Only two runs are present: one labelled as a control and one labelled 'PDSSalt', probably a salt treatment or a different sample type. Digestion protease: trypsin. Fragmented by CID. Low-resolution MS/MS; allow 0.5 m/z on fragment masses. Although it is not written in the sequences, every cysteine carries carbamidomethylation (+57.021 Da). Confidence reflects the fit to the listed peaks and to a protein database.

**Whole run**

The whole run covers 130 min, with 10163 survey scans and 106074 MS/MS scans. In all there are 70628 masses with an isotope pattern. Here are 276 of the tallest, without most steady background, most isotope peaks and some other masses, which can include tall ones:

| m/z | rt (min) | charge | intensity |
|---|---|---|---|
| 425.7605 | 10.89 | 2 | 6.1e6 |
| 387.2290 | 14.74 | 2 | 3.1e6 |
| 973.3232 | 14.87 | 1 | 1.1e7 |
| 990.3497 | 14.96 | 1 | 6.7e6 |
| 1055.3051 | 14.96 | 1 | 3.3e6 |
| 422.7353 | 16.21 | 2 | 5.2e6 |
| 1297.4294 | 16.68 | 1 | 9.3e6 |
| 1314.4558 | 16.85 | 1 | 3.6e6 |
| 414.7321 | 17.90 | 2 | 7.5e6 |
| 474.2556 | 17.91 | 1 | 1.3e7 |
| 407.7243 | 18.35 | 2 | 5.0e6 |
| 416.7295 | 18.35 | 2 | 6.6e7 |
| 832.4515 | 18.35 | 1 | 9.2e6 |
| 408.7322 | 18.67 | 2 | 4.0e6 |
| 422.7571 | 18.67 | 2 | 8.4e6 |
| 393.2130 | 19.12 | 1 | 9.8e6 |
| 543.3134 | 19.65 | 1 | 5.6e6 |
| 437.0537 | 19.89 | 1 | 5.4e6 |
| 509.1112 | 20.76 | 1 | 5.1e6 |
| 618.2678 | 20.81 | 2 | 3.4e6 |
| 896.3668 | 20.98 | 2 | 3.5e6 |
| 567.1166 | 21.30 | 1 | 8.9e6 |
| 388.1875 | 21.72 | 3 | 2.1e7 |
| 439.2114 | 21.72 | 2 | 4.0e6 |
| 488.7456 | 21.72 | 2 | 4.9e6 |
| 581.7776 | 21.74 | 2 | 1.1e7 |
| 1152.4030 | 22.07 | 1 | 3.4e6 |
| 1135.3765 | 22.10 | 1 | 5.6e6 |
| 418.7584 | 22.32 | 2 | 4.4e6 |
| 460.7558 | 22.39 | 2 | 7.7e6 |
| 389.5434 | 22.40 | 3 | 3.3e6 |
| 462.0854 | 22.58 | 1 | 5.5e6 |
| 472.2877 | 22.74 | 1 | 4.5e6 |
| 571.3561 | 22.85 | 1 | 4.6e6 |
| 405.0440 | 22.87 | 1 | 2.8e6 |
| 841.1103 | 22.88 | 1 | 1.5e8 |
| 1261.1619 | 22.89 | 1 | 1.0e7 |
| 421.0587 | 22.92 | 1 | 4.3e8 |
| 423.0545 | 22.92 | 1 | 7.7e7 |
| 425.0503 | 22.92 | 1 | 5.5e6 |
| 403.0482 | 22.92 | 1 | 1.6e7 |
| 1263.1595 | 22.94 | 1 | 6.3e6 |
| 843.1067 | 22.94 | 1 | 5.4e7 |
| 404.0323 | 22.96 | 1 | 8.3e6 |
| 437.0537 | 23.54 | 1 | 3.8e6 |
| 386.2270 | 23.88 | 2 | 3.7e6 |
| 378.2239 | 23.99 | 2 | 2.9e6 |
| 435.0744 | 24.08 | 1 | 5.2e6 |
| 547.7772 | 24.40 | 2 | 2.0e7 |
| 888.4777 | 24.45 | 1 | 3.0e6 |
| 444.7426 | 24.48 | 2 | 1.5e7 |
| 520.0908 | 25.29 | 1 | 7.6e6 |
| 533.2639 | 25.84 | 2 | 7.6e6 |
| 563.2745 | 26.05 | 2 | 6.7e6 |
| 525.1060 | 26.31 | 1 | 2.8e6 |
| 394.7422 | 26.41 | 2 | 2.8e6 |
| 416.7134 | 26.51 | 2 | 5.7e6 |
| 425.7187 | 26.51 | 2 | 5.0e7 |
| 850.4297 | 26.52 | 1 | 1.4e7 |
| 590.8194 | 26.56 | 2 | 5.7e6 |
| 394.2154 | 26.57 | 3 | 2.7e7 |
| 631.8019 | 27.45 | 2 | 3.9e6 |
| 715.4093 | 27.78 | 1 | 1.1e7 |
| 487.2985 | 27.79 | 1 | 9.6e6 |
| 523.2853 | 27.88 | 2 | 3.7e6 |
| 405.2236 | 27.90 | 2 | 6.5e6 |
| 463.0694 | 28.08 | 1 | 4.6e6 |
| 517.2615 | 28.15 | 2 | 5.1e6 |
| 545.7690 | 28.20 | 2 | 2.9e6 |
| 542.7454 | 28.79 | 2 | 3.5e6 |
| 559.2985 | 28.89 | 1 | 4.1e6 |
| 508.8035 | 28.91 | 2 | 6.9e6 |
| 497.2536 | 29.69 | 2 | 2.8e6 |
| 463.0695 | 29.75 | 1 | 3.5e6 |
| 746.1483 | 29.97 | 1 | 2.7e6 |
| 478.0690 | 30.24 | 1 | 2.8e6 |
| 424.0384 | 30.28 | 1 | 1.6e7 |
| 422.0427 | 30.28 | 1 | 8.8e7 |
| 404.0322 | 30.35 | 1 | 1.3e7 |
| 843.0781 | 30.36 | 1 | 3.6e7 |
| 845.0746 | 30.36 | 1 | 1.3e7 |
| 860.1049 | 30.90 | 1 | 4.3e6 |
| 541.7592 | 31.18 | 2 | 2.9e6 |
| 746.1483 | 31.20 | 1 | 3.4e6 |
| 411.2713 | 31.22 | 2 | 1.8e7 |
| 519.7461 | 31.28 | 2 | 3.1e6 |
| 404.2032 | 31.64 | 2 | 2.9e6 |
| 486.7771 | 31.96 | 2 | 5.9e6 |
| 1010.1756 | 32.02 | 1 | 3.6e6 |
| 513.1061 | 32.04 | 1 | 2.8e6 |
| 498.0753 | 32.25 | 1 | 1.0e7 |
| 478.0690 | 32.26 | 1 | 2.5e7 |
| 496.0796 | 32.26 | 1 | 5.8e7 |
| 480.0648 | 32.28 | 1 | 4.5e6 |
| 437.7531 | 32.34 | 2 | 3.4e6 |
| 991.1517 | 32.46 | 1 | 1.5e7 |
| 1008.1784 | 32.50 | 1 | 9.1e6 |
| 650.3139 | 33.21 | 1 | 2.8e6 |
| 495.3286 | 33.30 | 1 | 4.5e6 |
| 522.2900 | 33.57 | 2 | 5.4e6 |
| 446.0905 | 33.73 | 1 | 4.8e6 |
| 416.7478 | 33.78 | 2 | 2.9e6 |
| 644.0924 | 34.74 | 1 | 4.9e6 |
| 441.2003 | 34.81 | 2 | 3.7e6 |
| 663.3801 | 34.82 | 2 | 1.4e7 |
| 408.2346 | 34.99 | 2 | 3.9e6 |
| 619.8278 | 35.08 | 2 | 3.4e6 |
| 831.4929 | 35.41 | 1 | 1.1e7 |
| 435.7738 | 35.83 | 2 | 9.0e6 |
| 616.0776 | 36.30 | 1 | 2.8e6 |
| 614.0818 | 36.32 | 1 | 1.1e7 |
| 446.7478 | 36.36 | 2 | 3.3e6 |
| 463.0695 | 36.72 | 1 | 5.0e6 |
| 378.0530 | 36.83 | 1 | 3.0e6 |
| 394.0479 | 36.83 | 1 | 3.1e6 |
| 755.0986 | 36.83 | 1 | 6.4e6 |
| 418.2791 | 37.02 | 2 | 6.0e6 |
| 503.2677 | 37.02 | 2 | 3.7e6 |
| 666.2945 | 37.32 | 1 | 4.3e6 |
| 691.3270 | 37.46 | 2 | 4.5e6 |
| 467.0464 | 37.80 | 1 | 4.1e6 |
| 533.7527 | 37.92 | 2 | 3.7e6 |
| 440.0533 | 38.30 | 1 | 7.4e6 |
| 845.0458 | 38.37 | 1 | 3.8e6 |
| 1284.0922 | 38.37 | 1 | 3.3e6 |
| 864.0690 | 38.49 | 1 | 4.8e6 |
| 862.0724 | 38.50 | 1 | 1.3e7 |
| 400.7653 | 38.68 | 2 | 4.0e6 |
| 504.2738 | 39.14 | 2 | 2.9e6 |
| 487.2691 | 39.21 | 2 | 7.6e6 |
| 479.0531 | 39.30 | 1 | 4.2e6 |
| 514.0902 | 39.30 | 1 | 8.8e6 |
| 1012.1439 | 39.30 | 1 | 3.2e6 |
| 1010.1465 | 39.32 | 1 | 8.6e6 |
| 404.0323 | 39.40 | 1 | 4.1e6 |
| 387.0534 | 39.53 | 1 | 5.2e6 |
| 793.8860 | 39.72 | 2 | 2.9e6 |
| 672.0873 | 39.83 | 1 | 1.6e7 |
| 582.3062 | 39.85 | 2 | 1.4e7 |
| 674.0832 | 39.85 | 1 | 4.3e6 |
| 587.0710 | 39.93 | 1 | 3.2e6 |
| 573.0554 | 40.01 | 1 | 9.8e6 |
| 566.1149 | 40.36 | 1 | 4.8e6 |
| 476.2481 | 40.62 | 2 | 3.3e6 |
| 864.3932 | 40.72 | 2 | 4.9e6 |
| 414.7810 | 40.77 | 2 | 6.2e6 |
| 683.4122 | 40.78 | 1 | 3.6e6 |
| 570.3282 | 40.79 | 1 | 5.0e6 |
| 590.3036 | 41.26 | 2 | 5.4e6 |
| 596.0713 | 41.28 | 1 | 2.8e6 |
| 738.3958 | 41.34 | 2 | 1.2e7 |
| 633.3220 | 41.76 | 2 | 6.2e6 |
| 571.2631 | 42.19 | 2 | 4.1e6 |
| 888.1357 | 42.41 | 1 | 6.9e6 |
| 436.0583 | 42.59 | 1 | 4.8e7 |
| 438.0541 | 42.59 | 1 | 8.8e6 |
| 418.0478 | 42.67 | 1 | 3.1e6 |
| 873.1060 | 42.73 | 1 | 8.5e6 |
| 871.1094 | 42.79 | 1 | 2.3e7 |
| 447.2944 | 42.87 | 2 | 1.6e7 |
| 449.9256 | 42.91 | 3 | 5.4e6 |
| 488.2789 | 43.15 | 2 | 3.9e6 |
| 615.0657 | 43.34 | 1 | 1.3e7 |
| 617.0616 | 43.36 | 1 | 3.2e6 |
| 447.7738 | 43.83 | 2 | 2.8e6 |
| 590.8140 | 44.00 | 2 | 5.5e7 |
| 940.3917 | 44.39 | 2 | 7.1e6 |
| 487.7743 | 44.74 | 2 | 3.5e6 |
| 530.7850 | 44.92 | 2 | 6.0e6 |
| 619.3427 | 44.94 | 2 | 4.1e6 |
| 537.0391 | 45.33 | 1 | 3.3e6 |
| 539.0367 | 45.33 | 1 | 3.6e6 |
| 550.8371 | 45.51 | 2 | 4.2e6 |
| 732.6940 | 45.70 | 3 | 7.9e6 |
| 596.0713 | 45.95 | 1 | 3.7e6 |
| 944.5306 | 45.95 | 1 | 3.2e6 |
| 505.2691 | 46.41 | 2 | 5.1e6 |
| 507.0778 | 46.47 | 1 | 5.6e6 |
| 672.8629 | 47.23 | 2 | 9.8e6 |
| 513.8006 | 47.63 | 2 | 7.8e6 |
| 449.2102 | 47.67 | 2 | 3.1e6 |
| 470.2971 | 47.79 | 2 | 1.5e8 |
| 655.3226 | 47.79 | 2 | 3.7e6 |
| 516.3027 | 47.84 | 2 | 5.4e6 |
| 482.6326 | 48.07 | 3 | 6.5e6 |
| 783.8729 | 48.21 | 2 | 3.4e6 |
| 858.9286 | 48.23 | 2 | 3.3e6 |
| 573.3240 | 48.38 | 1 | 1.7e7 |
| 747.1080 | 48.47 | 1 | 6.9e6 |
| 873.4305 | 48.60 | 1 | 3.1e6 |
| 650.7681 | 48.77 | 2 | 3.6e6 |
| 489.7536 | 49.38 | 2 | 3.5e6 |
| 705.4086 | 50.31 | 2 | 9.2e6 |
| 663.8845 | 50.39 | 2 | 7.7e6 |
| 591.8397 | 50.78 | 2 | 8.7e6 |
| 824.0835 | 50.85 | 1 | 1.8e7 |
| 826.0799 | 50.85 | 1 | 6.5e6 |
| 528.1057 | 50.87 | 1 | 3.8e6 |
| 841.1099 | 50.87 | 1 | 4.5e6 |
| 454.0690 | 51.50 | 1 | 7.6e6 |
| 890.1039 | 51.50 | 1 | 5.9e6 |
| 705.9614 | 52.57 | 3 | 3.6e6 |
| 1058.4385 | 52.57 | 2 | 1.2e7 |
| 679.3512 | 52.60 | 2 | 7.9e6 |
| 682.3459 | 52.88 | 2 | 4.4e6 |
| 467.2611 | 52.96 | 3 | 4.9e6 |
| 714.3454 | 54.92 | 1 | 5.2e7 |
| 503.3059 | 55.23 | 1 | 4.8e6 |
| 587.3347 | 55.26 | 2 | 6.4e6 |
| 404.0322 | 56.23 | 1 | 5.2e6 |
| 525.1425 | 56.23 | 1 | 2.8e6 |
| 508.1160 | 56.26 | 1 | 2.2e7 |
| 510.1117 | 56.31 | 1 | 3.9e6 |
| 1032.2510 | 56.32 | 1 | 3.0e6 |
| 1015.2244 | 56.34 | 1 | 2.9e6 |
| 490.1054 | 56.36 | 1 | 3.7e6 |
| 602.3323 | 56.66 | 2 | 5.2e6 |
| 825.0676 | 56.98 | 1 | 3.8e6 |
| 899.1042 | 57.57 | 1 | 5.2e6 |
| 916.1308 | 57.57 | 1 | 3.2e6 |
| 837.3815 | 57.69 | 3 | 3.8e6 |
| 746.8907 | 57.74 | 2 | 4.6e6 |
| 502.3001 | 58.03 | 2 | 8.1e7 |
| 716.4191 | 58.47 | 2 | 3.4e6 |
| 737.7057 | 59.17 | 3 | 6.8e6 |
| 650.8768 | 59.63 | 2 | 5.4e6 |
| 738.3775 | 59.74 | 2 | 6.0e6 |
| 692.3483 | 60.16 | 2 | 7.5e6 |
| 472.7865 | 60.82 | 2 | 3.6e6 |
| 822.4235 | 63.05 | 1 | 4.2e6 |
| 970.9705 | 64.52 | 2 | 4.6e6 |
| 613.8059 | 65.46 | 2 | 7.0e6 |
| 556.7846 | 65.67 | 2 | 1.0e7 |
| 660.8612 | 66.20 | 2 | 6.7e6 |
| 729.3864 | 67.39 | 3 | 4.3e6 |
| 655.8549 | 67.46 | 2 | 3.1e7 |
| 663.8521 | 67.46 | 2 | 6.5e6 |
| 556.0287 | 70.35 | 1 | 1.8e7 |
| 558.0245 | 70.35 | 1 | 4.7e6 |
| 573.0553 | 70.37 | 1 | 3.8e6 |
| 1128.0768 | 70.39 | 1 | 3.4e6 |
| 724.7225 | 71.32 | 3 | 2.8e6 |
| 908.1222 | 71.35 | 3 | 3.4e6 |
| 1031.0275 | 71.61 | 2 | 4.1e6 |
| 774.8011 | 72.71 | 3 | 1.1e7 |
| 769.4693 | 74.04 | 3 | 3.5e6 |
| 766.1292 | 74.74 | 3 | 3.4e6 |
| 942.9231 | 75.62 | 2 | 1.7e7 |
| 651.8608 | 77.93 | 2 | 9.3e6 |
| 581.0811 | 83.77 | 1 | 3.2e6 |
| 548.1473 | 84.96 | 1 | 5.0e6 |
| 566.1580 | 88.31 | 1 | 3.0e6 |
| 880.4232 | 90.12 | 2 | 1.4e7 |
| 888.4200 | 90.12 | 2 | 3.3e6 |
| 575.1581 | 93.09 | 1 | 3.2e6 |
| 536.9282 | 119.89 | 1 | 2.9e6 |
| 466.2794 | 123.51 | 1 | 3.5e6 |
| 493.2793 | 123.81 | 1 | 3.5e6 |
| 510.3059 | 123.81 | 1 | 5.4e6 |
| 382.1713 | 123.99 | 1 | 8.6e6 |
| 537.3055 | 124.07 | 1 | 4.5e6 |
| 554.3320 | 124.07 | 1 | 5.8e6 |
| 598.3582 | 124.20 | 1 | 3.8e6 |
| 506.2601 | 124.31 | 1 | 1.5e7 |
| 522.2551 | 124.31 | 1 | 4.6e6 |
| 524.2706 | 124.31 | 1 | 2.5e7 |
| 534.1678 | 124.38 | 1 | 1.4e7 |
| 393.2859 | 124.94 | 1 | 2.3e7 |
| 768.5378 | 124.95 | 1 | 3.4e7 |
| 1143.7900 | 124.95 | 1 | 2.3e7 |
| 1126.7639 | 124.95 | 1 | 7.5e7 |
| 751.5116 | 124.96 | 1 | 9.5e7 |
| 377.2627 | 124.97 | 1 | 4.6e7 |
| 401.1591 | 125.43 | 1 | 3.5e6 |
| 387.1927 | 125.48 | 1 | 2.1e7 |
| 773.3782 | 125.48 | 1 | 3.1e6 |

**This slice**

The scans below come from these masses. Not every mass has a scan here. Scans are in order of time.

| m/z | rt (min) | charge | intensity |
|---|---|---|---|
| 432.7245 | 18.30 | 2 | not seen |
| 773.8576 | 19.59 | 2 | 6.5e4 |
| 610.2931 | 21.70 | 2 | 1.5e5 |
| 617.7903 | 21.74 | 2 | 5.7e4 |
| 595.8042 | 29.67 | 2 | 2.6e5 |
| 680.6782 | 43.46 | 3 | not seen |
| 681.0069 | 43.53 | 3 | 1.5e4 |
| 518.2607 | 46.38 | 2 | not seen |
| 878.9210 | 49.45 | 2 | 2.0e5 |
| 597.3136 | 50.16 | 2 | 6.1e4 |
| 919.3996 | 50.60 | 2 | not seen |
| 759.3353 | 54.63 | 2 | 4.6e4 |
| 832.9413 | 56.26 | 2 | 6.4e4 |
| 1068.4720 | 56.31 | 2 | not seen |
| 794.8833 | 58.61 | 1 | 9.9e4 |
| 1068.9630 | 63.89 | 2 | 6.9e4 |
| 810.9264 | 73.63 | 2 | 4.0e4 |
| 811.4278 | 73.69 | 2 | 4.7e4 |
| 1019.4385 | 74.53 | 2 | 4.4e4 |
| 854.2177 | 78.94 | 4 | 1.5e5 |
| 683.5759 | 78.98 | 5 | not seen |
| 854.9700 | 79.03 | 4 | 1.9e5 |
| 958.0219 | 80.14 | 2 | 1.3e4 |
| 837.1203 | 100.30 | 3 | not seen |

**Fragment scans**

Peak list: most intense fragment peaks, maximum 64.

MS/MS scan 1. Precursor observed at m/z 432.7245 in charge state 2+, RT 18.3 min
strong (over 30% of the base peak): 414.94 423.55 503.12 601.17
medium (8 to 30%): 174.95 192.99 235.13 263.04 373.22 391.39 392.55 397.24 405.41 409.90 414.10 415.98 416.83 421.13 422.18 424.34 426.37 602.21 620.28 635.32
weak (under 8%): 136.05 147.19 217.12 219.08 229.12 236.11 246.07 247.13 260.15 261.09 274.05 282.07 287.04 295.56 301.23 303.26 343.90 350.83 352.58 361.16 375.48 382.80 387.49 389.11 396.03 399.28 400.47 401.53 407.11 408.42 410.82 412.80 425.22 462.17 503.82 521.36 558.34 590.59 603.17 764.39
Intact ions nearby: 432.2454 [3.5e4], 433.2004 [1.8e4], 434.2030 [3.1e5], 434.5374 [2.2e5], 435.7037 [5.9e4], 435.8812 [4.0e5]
Ranking: unassigned

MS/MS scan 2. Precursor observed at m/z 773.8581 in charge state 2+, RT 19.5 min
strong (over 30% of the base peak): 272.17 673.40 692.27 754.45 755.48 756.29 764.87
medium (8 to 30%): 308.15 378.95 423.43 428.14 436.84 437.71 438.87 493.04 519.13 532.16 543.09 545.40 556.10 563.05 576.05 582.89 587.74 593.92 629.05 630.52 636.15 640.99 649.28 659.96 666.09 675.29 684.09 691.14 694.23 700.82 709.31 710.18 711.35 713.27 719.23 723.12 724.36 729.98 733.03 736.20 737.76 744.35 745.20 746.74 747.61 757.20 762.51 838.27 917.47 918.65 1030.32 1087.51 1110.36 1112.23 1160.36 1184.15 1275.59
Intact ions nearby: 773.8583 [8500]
Ranking:
1. EATASGGGATATANDPR, probability 99%
Ion assignments: y2+ = 272.17, y6+ = 673.40, y7+ = 744.35, y8++ = 423.43, y11+ = 1030.32, y12+ = 1087.51, y13++ = 587.74, y16++ = 709.31, b14+ = 1160.36, b15+ = 1275.59, b7-H2O+ = 556.10, precursor-H2O++ = 764.87

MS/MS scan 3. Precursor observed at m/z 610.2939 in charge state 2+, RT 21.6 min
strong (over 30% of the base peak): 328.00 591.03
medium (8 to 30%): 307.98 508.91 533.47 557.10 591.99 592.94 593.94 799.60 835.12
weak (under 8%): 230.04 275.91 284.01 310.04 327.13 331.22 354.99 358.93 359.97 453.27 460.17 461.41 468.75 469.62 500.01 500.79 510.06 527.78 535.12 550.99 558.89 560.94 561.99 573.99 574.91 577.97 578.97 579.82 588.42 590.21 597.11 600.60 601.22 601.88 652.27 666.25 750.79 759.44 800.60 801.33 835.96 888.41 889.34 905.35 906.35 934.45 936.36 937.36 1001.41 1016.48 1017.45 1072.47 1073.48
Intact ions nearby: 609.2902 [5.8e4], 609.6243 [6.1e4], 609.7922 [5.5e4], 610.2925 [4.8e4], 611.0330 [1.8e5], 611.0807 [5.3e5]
Ranking:
1. AMQENNAELAK as its M+1 isotope, probability 90%
Ion assignments: y9+ = 1016.48, y9++ = 508.91, b5-NH3+ = 557.10

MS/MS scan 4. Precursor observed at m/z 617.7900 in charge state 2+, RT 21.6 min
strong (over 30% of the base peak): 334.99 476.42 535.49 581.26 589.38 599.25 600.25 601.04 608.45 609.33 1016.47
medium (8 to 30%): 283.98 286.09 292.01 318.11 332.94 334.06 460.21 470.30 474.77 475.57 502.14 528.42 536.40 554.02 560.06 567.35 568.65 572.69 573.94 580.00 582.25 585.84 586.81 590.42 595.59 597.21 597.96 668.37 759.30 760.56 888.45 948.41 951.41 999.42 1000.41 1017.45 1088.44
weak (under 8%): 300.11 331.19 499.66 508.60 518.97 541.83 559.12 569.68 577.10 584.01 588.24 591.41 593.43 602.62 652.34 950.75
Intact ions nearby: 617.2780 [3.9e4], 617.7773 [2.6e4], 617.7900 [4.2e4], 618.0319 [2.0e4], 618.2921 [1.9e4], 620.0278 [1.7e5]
Ranking:
1. AM[Oxidation]QENNAELAK, probability 99%
Ion assignments: y3+ = 331.19, y4+ = 460.21, y7+ = 759.30, y8+ = 888.45, y9+ = 1016.47, b10+ = 1088.44, b9-H2O+ = 999.42, precursor-H2O++ = 608.45

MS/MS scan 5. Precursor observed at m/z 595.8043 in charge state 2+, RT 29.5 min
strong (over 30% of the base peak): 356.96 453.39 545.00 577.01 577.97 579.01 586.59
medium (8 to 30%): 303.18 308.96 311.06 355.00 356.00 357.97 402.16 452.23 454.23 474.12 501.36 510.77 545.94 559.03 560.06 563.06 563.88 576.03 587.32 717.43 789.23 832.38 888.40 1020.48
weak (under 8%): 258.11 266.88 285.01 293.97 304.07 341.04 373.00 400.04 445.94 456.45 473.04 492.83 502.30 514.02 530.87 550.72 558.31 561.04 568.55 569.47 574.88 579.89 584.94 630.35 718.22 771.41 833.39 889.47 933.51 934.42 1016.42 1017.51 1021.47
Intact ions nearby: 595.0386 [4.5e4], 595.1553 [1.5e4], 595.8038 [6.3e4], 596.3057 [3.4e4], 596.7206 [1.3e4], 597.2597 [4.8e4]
Ranking:
1. GLSTDSEVVQR, probability 99%
Ion assignments: y2+ = 303.18, y3+ = 402.16, y4+ = 501.36, y5+ = 630.35, y6+ = 717.43, y7+ = 832.38, y8+ = 933.51, y9+ = 1020.48, y9++ = 510.77, b3+ = 258.11, b5+ = 474.12, b8+ = 789.23, b9+ = 888.40, b10+ = 1016.42, b4-H2O+ = 341.04, b8-H2O+ = 771.41, precursor-H2O++ = 586.59, y4+ isotope = 502.30, y7+ isotope = 833.39, b9+ isotope = 889.47, y8+ isotope = 934.42, b10+ isotope = 1017.51, y9+ isotope = 1021.47

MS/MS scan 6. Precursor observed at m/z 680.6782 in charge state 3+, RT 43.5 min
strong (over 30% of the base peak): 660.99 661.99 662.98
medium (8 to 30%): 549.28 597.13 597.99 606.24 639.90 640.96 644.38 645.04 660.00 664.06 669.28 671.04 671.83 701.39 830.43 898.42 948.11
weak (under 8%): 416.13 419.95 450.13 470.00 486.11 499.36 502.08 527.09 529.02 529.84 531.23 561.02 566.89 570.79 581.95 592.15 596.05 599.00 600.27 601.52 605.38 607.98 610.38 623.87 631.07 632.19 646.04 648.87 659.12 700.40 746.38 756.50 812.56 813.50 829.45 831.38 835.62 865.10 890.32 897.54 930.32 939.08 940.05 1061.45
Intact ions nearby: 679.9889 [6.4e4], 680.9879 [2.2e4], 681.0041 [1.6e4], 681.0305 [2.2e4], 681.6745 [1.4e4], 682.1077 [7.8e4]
Ranking:
1. AINSAHVEACSAENGIGLVK, probability 85%
Ion assignments: y7+ = 700.40, y8+ = 829.45, b12++ = 606.24, b13++ = 671.04, b18++ = 898.42, b13-H2O++ = 661.99

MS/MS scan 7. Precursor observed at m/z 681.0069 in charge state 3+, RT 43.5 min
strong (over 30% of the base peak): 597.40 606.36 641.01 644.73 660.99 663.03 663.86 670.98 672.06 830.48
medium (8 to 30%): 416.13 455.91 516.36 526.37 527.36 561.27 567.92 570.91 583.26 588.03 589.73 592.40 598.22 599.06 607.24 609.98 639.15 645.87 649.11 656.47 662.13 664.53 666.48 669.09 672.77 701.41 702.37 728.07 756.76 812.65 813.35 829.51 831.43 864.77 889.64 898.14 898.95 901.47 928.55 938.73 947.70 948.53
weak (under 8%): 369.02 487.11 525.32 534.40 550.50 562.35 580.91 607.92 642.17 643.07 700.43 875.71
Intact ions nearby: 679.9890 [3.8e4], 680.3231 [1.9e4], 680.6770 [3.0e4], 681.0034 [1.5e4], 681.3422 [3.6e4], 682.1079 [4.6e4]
Ranking:
1. AINSAHVEACSAEN[Deamidated]GIGLVK, probability 90%
Ion assignments: y7+ = 701.41, y8+ = 830.48, y9+ = 901.47, b10++ = 527.36, b11++ = 570.91, b12++ = 606.36, b13++ = 670.98, b15++ = 756.76, b12-H2O++ = 597.40, y4+ or y8++ = 416.13, b16++ or y8-NH3+ = 813.35, y7+ isotope = 702.37, y8+ isotope = 831.43

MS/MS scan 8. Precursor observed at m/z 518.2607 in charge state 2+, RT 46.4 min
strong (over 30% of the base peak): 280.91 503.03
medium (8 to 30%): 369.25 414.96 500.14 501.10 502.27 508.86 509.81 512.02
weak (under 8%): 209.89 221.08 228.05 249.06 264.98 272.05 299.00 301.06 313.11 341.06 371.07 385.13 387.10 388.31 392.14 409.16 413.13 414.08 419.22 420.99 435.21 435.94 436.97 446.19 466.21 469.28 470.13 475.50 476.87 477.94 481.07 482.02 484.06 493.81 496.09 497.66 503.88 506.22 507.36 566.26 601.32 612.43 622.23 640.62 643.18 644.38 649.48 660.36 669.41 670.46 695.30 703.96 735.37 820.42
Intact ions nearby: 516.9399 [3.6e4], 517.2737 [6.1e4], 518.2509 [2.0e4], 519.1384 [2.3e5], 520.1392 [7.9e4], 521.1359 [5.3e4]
Ranking:
1. ADLLVMGCR as its M+1 isotope, probability 50%
Ion assignments: y3+ = 392.14, y5+ = 622.23, y6+ = 735.37, b4+ = 413.13, b5+ = 512.02, b6+ = 643.18, a3+ = 272.05, precursor-H2O++ = 508.86

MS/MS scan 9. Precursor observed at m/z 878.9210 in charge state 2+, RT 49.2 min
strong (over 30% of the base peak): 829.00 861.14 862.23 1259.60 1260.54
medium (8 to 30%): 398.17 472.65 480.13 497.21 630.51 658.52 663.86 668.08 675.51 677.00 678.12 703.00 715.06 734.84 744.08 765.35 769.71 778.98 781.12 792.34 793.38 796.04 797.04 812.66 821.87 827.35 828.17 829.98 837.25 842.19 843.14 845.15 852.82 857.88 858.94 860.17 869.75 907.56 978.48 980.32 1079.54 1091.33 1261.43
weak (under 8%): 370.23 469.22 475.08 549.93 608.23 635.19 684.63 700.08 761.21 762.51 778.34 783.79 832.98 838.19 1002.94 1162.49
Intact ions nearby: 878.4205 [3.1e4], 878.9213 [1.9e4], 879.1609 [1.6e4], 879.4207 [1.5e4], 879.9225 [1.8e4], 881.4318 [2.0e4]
Ranking:
1. VPSNVPALADDCDNLR as its M+1 isotope, probability 99%
Ion assignments: y6+ = 792.34, y8+ = 978.48, y9+ = 1091.33, y10+ = 1162.49, y11+ = 1259.60, y11++ = 630.51, y15++ = 829.00, b4+ = 398.17, b5+ = 497.21, b8+ = 778.34, b11+ = 1079.54, b5-NH3+ = 480.13, a4+ = 370.23, a5+ = 469.22, y11+ isotope = 1260.54

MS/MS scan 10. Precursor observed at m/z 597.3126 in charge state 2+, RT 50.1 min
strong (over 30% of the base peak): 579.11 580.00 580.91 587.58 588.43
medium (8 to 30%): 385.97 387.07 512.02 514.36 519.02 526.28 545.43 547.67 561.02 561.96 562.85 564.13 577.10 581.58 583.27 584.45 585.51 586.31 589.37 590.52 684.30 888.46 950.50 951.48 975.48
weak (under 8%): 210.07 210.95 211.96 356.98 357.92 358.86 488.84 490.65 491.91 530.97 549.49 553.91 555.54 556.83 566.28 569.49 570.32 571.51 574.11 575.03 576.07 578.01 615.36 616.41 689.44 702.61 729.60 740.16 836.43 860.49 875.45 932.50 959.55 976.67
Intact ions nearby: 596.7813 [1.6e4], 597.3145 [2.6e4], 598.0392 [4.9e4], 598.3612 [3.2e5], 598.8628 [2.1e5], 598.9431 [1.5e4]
Ranking:
1. FASGFTPLEPK, probability 98%
Ion assignments: y5+ = 583.27, y6+ = 684.30, y8+ = 888.46, y9+ = 975.48, b9+ = 950.50, y5-NH3+ = 566.28, b9-H2O+ = 932.50, precursor-H2O++ = 588.43, b9+ isotope = 951.48, y9+ isotope = 976.67

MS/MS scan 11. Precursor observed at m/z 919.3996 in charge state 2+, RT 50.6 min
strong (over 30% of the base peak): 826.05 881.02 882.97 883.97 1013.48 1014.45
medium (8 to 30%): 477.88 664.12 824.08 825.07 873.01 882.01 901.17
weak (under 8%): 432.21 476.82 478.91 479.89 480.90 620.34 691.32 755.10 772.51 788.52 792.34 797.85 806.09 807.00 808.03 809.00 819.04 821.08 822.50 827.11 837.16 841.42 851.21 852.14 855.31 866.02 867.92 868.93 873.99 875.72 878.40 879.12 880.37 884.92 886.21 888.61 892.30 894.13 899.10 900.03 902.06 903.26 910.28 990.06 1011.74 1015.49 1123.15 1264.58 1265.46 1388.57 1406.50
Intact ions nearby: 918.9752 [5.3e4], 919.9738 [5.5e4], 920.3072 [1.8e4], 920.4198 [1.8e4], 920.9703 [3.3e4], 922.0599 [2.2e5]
Ranking:
1. NECGIEEDVTAGMPSTK, probability 90%
Ion assignments: y4+ = 432.21, y6+ = 620.34, y7+ = 691.32, y8+ = 792.34, y12+ = 1264.58, b13+ = 1406.50, b13-H2O+ = 1388.57

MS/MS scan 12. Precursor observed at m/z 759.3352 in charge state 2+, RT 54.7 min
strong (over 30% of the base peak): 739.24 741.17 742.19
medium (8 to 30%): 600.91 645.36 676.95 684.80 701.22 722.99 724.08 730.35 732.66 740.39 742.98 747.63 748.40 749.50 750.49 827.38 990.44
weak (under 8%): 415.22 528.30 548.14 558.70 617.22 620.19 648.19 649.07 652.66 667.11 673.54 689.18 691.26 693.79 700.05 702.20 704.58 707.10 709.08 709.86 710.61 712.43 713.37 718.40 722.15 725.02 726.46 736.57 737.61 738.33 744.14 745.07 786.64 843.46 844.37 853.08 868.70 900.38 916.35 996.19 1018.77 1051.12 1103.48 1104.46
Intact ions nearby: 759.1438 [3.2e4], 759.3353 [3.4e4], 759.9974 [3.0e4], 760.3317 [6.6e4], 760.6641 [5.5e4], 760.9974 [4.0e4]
Ranking:
1. VDEALYDDFESSK, probability 90%
Ion assignments: y6+ = 712.43, y7+ = 827.38, y8+ = 990.44, y9+ = 1103.48, b4+ = 415.22, b5+ = 528.30, b6+ = 691.26, precursor-H2O++ = 750.49, y9+ isotope = 1104.46

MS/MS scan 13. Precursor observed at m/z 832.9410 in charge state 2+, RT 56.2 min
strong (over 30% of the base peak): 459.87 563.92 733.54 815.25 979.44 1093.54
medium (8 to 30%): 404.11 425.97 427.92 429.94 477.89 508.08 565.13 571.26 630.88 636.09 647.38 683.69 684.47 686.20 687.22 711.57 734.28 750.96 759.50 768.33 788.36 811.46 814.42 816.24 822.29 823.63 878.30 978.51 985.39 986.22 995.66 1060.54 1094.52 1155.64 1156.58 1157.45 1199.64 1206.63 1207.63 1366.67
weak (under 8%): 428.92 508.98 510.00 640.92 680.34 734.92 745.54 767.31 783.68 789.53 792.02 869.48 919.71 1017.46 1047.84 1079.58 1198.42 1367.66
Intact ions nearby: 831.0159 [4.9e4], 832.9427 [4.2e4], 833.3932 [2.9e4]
Ranking:
1. VVVCIDPAYSQTLAK as its M+1 isotope, probability 99%
Ion assignments: y6+ = 647.38, y9+ = 978.51, y10+ = 1093.54, y11+ = 1206.63, y12+ = 1366.67, y13++ = 733.54, b5+ = 571.26, b6+ = 686.20, b9+ = 1017.46, precursor-H2O++ = 823.63, y10+ isotope = 1094.52, y11+ isotope = 1207.63, y12+ isotope = 1367.66

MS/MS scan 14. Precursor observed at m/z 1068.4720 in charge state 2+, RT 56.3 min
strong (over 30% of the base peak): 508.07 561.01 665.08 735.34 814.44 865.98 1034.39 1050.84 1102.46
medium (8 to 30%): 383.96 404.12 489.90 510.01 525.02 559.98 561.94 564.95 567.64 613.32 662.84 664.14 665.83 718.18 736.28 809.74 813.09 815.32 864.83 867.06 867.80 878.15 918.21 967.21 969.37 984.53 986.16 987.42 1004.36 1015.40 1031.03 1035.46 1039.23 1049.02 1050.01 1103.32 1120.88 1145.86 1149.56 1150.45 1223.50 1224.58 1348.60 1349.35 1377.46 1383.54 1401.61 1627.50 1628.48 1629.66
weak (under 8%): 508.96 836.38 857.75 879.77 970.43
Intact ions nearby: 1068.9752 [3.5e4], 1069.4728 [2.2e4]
Ranking:
1. NGDGTSLNDLDPTTPDNFDK, probability 90%
Ion assignments: y6+ = 735.34, y7+ = 836.38, y9+ = 1034.39, y10+ = 1149.56, b10+ = 987.42, b11+ = 1102.46, b14+ = 1401.61, b10-H2O+ = 969.37, b14-H2O+ = 1383.54, y6+ isotope = 736.28, y9+ isotope = 1035.46, b11+ isotope = 1103.32, y10+ isotope = 1150.45

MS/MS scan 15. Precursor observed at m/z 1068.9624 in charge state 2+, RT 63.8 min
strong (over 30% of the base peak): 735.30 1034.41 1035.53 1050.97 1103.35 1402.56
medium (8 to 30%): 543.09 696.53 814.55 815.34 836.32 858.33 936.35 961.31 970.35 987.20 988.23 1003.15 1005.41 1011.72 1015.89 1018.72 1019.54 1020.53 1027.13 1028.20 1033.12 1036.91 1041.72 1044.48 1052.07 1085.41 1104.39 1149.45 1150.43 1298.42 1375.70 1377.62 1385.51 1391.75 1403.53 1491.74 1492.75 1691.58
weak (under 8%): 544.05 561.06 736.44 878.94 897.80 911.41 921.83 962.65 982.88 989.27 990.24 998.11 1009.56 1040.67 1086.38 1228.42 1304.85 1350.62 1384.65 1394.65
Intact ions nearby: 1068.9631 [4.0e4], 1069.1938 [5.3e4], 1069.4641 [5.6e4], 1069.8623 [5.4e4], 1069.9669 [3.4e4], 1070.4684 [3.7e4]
Compared with scan 14, the neutral mass is about 0.98 Da heavier. Recurring here: that scan's y6+, y7+, y9+ and y10+.
Ranking:
1. N[Deamidated]GDGTSLNDLDPTTPDNFDK, probability 85%
Ion assignments: y6+ = 735.30, y7+ = 836.32, y9+ = 1034.41, y10+ = 1149.45, y12+ = 1377.62, y13+ = 1491.74, y15+ = 1691.58, y18++ = 982.88, b10+ = 988.23, b11+ = 1103.35, b14+ = 1402.56, b9-NH3+ = 858.33, b10-H2O+ = 970.35, b11-H2O+ = 1085.41, b14-H2O+ = 1384.65, b14-NH3+ = 1385.51, y6+ isotope = 736.44, b10+ isotope = 989.27, y9+ isotope = 1035.53, b11+ isotope = 1104.39, y10+ isotope = 1150.43, b14+ isotope = 1403.53, y13+ isotope = 1492.75

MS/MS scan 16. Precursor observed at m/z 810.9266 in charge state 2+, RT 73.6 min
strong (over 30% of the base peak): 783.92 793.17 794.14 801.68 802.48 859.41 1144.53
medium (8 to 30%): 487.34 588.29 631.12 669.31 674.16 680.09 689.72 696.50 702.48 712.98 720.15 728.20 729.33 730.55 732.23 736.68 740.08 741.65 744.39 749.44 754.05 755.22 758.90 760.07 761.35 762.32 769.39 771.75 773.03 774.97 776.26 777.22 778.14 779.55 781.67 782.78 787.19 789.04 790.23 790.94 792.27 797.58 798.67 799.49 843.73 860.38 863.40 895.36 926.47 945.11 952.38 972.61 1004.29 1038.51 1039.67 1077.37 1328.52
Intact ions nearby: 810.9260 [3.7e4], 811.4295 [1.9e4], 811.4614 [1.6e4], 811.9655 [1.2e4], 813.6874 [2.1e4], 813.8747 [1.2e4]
Ranking:
1. ELSFGDLGDVTLVQK, probability 99%
Ion assignments: y4+ = 487.34, y5+ = 588.29, y8+ = 859.41, y9+ = 972.61, y11+ = 1144.53, b7+ = 762.32, b6-H2O+ = 631.12, b7-H2O+ = 744.39, b13-H2O+ = 1328.52, precursor-H2O++ = 801.68, y8+ isotope = 860.38

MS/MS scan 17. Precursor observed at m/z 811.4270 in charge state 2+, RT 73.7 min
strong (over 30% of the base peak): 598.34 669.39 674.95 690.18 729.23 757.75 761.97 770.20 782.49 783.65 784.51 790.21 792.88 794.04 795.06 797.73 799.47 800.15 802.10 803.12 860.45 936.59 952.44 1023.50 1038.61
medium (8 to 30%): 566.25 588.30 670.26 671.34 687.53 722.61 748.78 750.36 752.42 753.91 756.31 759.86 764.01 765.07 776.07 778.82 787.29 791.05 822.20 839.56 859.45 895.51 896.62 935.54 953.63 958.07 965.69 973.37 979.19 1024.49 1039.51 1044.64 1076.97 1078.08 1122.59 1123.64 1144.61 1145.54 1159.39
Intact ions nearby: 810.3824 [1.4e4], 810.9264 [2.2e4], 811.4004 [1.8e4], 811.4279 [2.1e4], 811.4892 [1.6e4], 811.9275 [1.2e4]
Ranking:
1. ELSFGDLGDVTLVQK as its M+1 isotope, probability 35%
Ion assignments: y5+ = 588.30, y6+ = 687.53, y8+ = 859.45, y11+ = 1144.61, y13++ = 690.18, precursor-H2O++ = 802.10, y11+ isotope = 1145.54

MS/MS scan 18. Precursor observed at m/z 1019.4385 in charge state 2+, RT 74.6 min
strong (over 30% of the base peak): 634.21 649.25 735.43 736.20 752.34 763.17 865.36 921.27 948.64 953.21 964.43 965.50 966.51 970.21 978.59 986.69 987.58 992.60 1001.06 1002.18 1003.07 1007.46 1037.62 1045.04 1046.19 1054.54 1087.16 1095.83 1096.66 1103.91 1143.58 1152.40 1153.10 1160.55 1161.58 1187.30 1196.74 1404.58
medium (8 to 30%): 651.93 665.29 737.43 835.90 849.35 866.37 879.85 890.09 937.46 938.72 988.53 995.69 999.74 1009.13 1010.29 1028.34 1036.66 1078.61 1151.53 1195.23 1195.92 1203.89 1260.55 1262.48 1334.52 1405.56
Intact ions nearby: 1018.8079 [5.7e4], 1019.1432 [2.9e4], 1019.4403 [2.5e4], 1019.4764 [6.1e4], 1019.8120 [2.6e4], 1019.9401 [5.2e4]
Ranking: no peptide assigned

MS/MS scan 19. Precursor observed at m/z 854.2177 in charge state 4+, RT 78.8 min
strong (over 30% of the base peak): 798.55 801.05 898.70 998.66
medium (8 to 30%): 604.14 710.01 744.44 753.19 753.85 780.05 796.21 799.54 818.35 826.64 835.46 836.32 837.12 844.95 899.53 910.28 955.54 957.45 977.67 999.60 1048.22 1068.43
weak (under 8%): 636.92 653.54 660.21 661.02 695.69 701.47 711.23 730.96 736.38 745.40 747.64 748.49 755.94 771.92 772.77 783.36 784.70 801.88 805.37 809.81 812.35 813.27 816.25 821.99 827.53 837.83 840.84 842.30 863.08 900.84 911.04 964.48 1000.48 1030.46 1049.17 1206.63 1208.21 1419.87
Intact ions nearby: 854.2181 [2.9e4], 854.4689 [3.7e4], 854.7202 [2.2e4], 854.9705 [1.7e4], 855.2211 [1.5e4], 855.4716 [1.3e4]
Ranking:
1. IVLAASGVDHNELVSIAEPLLSDIPTATGTGKPK, probability 90%
Ion assignments: y10+ = 957.45, y17++ = 863.08, y18++ = 898.70, y20++ = 998.66, y21++ = 1048.22, y23+++ = 780.05, b9+ = 826.64, b12+ = 1206.63, b12++ = 604.14, b14++ = 710.01, b15++ = 753.85, b18++ = 910.28, b16-H2O++ = 801.05, y16++ or a9+ = 798.55

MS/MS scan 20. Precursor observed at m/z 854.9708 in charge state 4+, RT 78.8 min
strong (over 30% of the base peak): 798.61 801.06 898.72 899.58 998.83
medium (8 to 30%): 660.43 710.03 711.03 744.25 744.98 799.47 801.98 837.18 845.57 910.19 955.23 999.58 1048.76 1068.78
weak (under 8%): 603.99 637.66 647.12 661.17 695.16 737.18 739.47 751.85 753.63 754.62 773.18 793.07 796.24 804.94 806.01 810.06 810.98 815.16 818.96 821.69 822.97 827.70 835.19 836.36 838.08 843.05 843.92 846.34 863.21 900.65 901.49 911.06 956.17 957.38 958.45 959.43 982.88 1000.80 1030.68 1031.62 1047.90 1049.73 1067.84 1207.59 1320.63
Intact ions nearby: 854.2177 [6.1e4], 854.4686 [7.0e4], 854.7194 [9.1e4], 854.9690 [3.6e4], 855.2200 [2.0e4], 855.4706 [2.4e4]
Ranking:
1. IVLAASGVDHNELVSIAEPLLSDIPTATGTGKPK as its M+3 isotope, probability 90%
Ion assignments: y16++ = 798.61, y18++ = 898.72, y19++ = 955.23, y20++ = 998.83, b14++ = 710.03, b17++ = 845.57, b18++ = 910.19

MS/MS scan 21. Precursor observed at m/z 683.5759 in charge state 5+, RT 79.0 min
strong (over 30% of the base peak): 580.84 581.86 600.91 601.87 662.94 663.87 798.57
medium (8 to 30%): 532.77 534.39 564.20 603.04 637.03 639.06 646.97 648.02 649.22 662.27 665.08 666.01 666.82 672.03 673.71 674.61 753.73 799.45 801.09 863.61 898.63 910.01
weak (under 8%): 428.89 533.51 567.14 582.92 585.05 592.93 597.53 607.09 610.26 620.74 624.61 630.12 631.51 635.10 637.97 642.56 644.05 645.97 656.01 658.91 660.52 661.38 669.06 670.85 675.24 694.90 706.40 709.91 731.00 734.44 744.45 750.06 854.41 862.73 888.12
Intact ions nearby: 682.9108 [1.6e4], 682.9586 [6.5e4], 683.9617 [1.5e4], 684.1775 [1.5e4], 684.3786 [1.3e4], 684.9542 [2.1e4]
Same neutral mass as scan 19, in a different charge state and at about the same time. Recurring here: scan 19's b15++, b18++ and y18++.
Ranking:
1. IVLAASGVDHNELVSIAEPLLSDIPTATGTGKPK, probability 90%
Ion assignments: y18++ = 898.63, b15++ = 753.73, b18++ = 910.01, y13++ or y19+++ = 637.03, y16++ or a9+ = 798.57

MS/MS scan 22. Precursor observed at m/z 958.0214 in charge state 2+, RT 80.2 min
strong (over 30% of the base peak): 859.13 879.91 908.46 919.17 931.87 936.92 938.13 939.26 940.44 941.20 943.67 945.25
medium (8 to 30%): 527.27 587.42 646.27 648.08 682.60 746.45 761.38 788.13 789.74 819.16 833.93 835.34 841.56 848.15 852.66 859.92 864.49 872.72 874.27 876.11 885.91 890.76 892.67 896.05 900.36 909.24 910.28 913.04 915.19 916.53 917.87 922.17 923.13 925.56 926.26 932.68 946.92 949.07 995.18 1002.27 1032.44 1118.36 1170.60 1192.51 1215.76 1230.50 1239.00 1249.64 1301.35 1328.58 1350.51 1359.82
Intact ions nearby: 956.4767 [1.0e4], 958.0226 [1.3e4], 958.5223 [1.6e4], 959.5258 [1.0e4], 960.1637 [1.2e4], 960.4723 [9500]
Ranking:
1. AEIVSSIDQLLGTAEIQK, probability 90%
Ion assignments: y7+ = 746.45, y11+ = 1215.76, b6+ = 587.42, b9+ = 943.67, y8-H2O+ = 841.56, b7-H2O+ = 682.60, b9-H2O+ = 925.56, precursor-H2O++ = 949.07

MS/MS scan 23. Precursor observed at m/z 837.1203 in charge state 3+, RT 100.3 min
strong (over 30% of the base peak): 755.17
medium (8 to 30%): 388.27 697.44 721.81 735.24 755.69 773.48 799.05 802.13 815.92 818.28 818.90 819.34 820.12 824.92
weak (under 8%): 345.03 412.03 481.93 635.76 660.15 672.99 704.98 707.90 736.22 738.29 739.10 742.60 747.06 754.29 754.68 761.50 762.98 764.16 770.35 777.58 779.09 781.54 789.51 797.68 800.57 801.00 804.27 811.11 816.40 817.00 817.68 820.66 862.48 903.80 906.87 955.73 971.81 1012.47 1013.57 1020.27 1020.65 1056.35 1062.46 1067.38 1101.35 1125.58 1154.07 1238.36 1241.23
Ranking:
1. VADLAQVISLDLDEEQGILGAAIR, probability 90%
Ion assignments: y8+ = 770.35, y19++ = 1020.65, b7+ = 697.44, b11+ = 1125.58

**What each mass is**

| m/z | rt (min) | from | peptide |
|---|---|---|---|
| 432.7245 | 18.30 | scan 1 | not assigned |
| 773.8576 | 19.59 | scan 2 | EATASGGGATATANDPR |
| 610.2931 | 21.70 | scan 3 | AMQENNAELAK as its M+1 isotope |
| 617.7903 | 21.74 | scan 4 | AM[Oxidation]QENNAELAK |
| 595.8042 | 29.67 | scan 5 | GLSTDSEVVQR |
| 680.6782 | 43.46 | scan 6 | AINSAHVEACSAENGIGLVK |
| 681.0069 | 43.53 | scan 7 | AINSAHVEACSAEN[Deamidated]GIGLVK |
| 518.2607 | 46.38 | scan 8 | ADLLVMGCR as its M+1 isotope (uncertain) |
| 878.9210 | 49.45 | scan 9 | VPSNVPALADDCDNLR as its M+1 isotope |
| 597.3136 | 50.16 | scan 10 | FASGFTPLEPK |
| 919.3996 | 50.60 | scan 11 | NECGIEEDVTAGMPSTK |
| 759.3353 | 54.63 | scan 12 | VDEALYDDFESSK |
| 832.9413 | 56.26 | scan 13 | VVVCIDPAYSQTLAK as its M+1 isotope |
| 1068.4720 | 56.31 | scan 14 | NGDGTSLNDLDPTTPDNFDK |
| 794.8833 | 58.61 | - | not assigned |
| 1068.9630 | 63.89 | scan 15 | N[Deamidated]GDGTSLNDLDPTTPDNFDK |
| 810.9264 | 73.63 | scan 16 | ELSFGDLGDVTLVQK |
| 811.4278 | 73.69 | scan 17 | ELSFGDLGDVTLVQK as its M+1 isotope (only a guess) |
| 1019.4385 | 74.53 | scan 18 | not assigned |
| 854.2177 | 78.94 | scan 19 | IVLAASGVDHNELVSIAEPLLSDIPTATGTGKPK |
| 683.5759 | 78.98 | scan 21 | IVLAASGVDHNELVSIAEPLLSDIPTATGTGKPK |
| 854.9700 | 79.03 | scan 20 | IVLAASGVDHNELVSIAEPLLSDIPTATGTGKPK as its M+3 isotope |
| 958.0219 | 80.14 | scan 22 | AEIVSSIDQLLGTAEIQK |
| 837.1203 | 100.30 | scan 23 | VADLAQVISLDLDEEQGILGAAIR |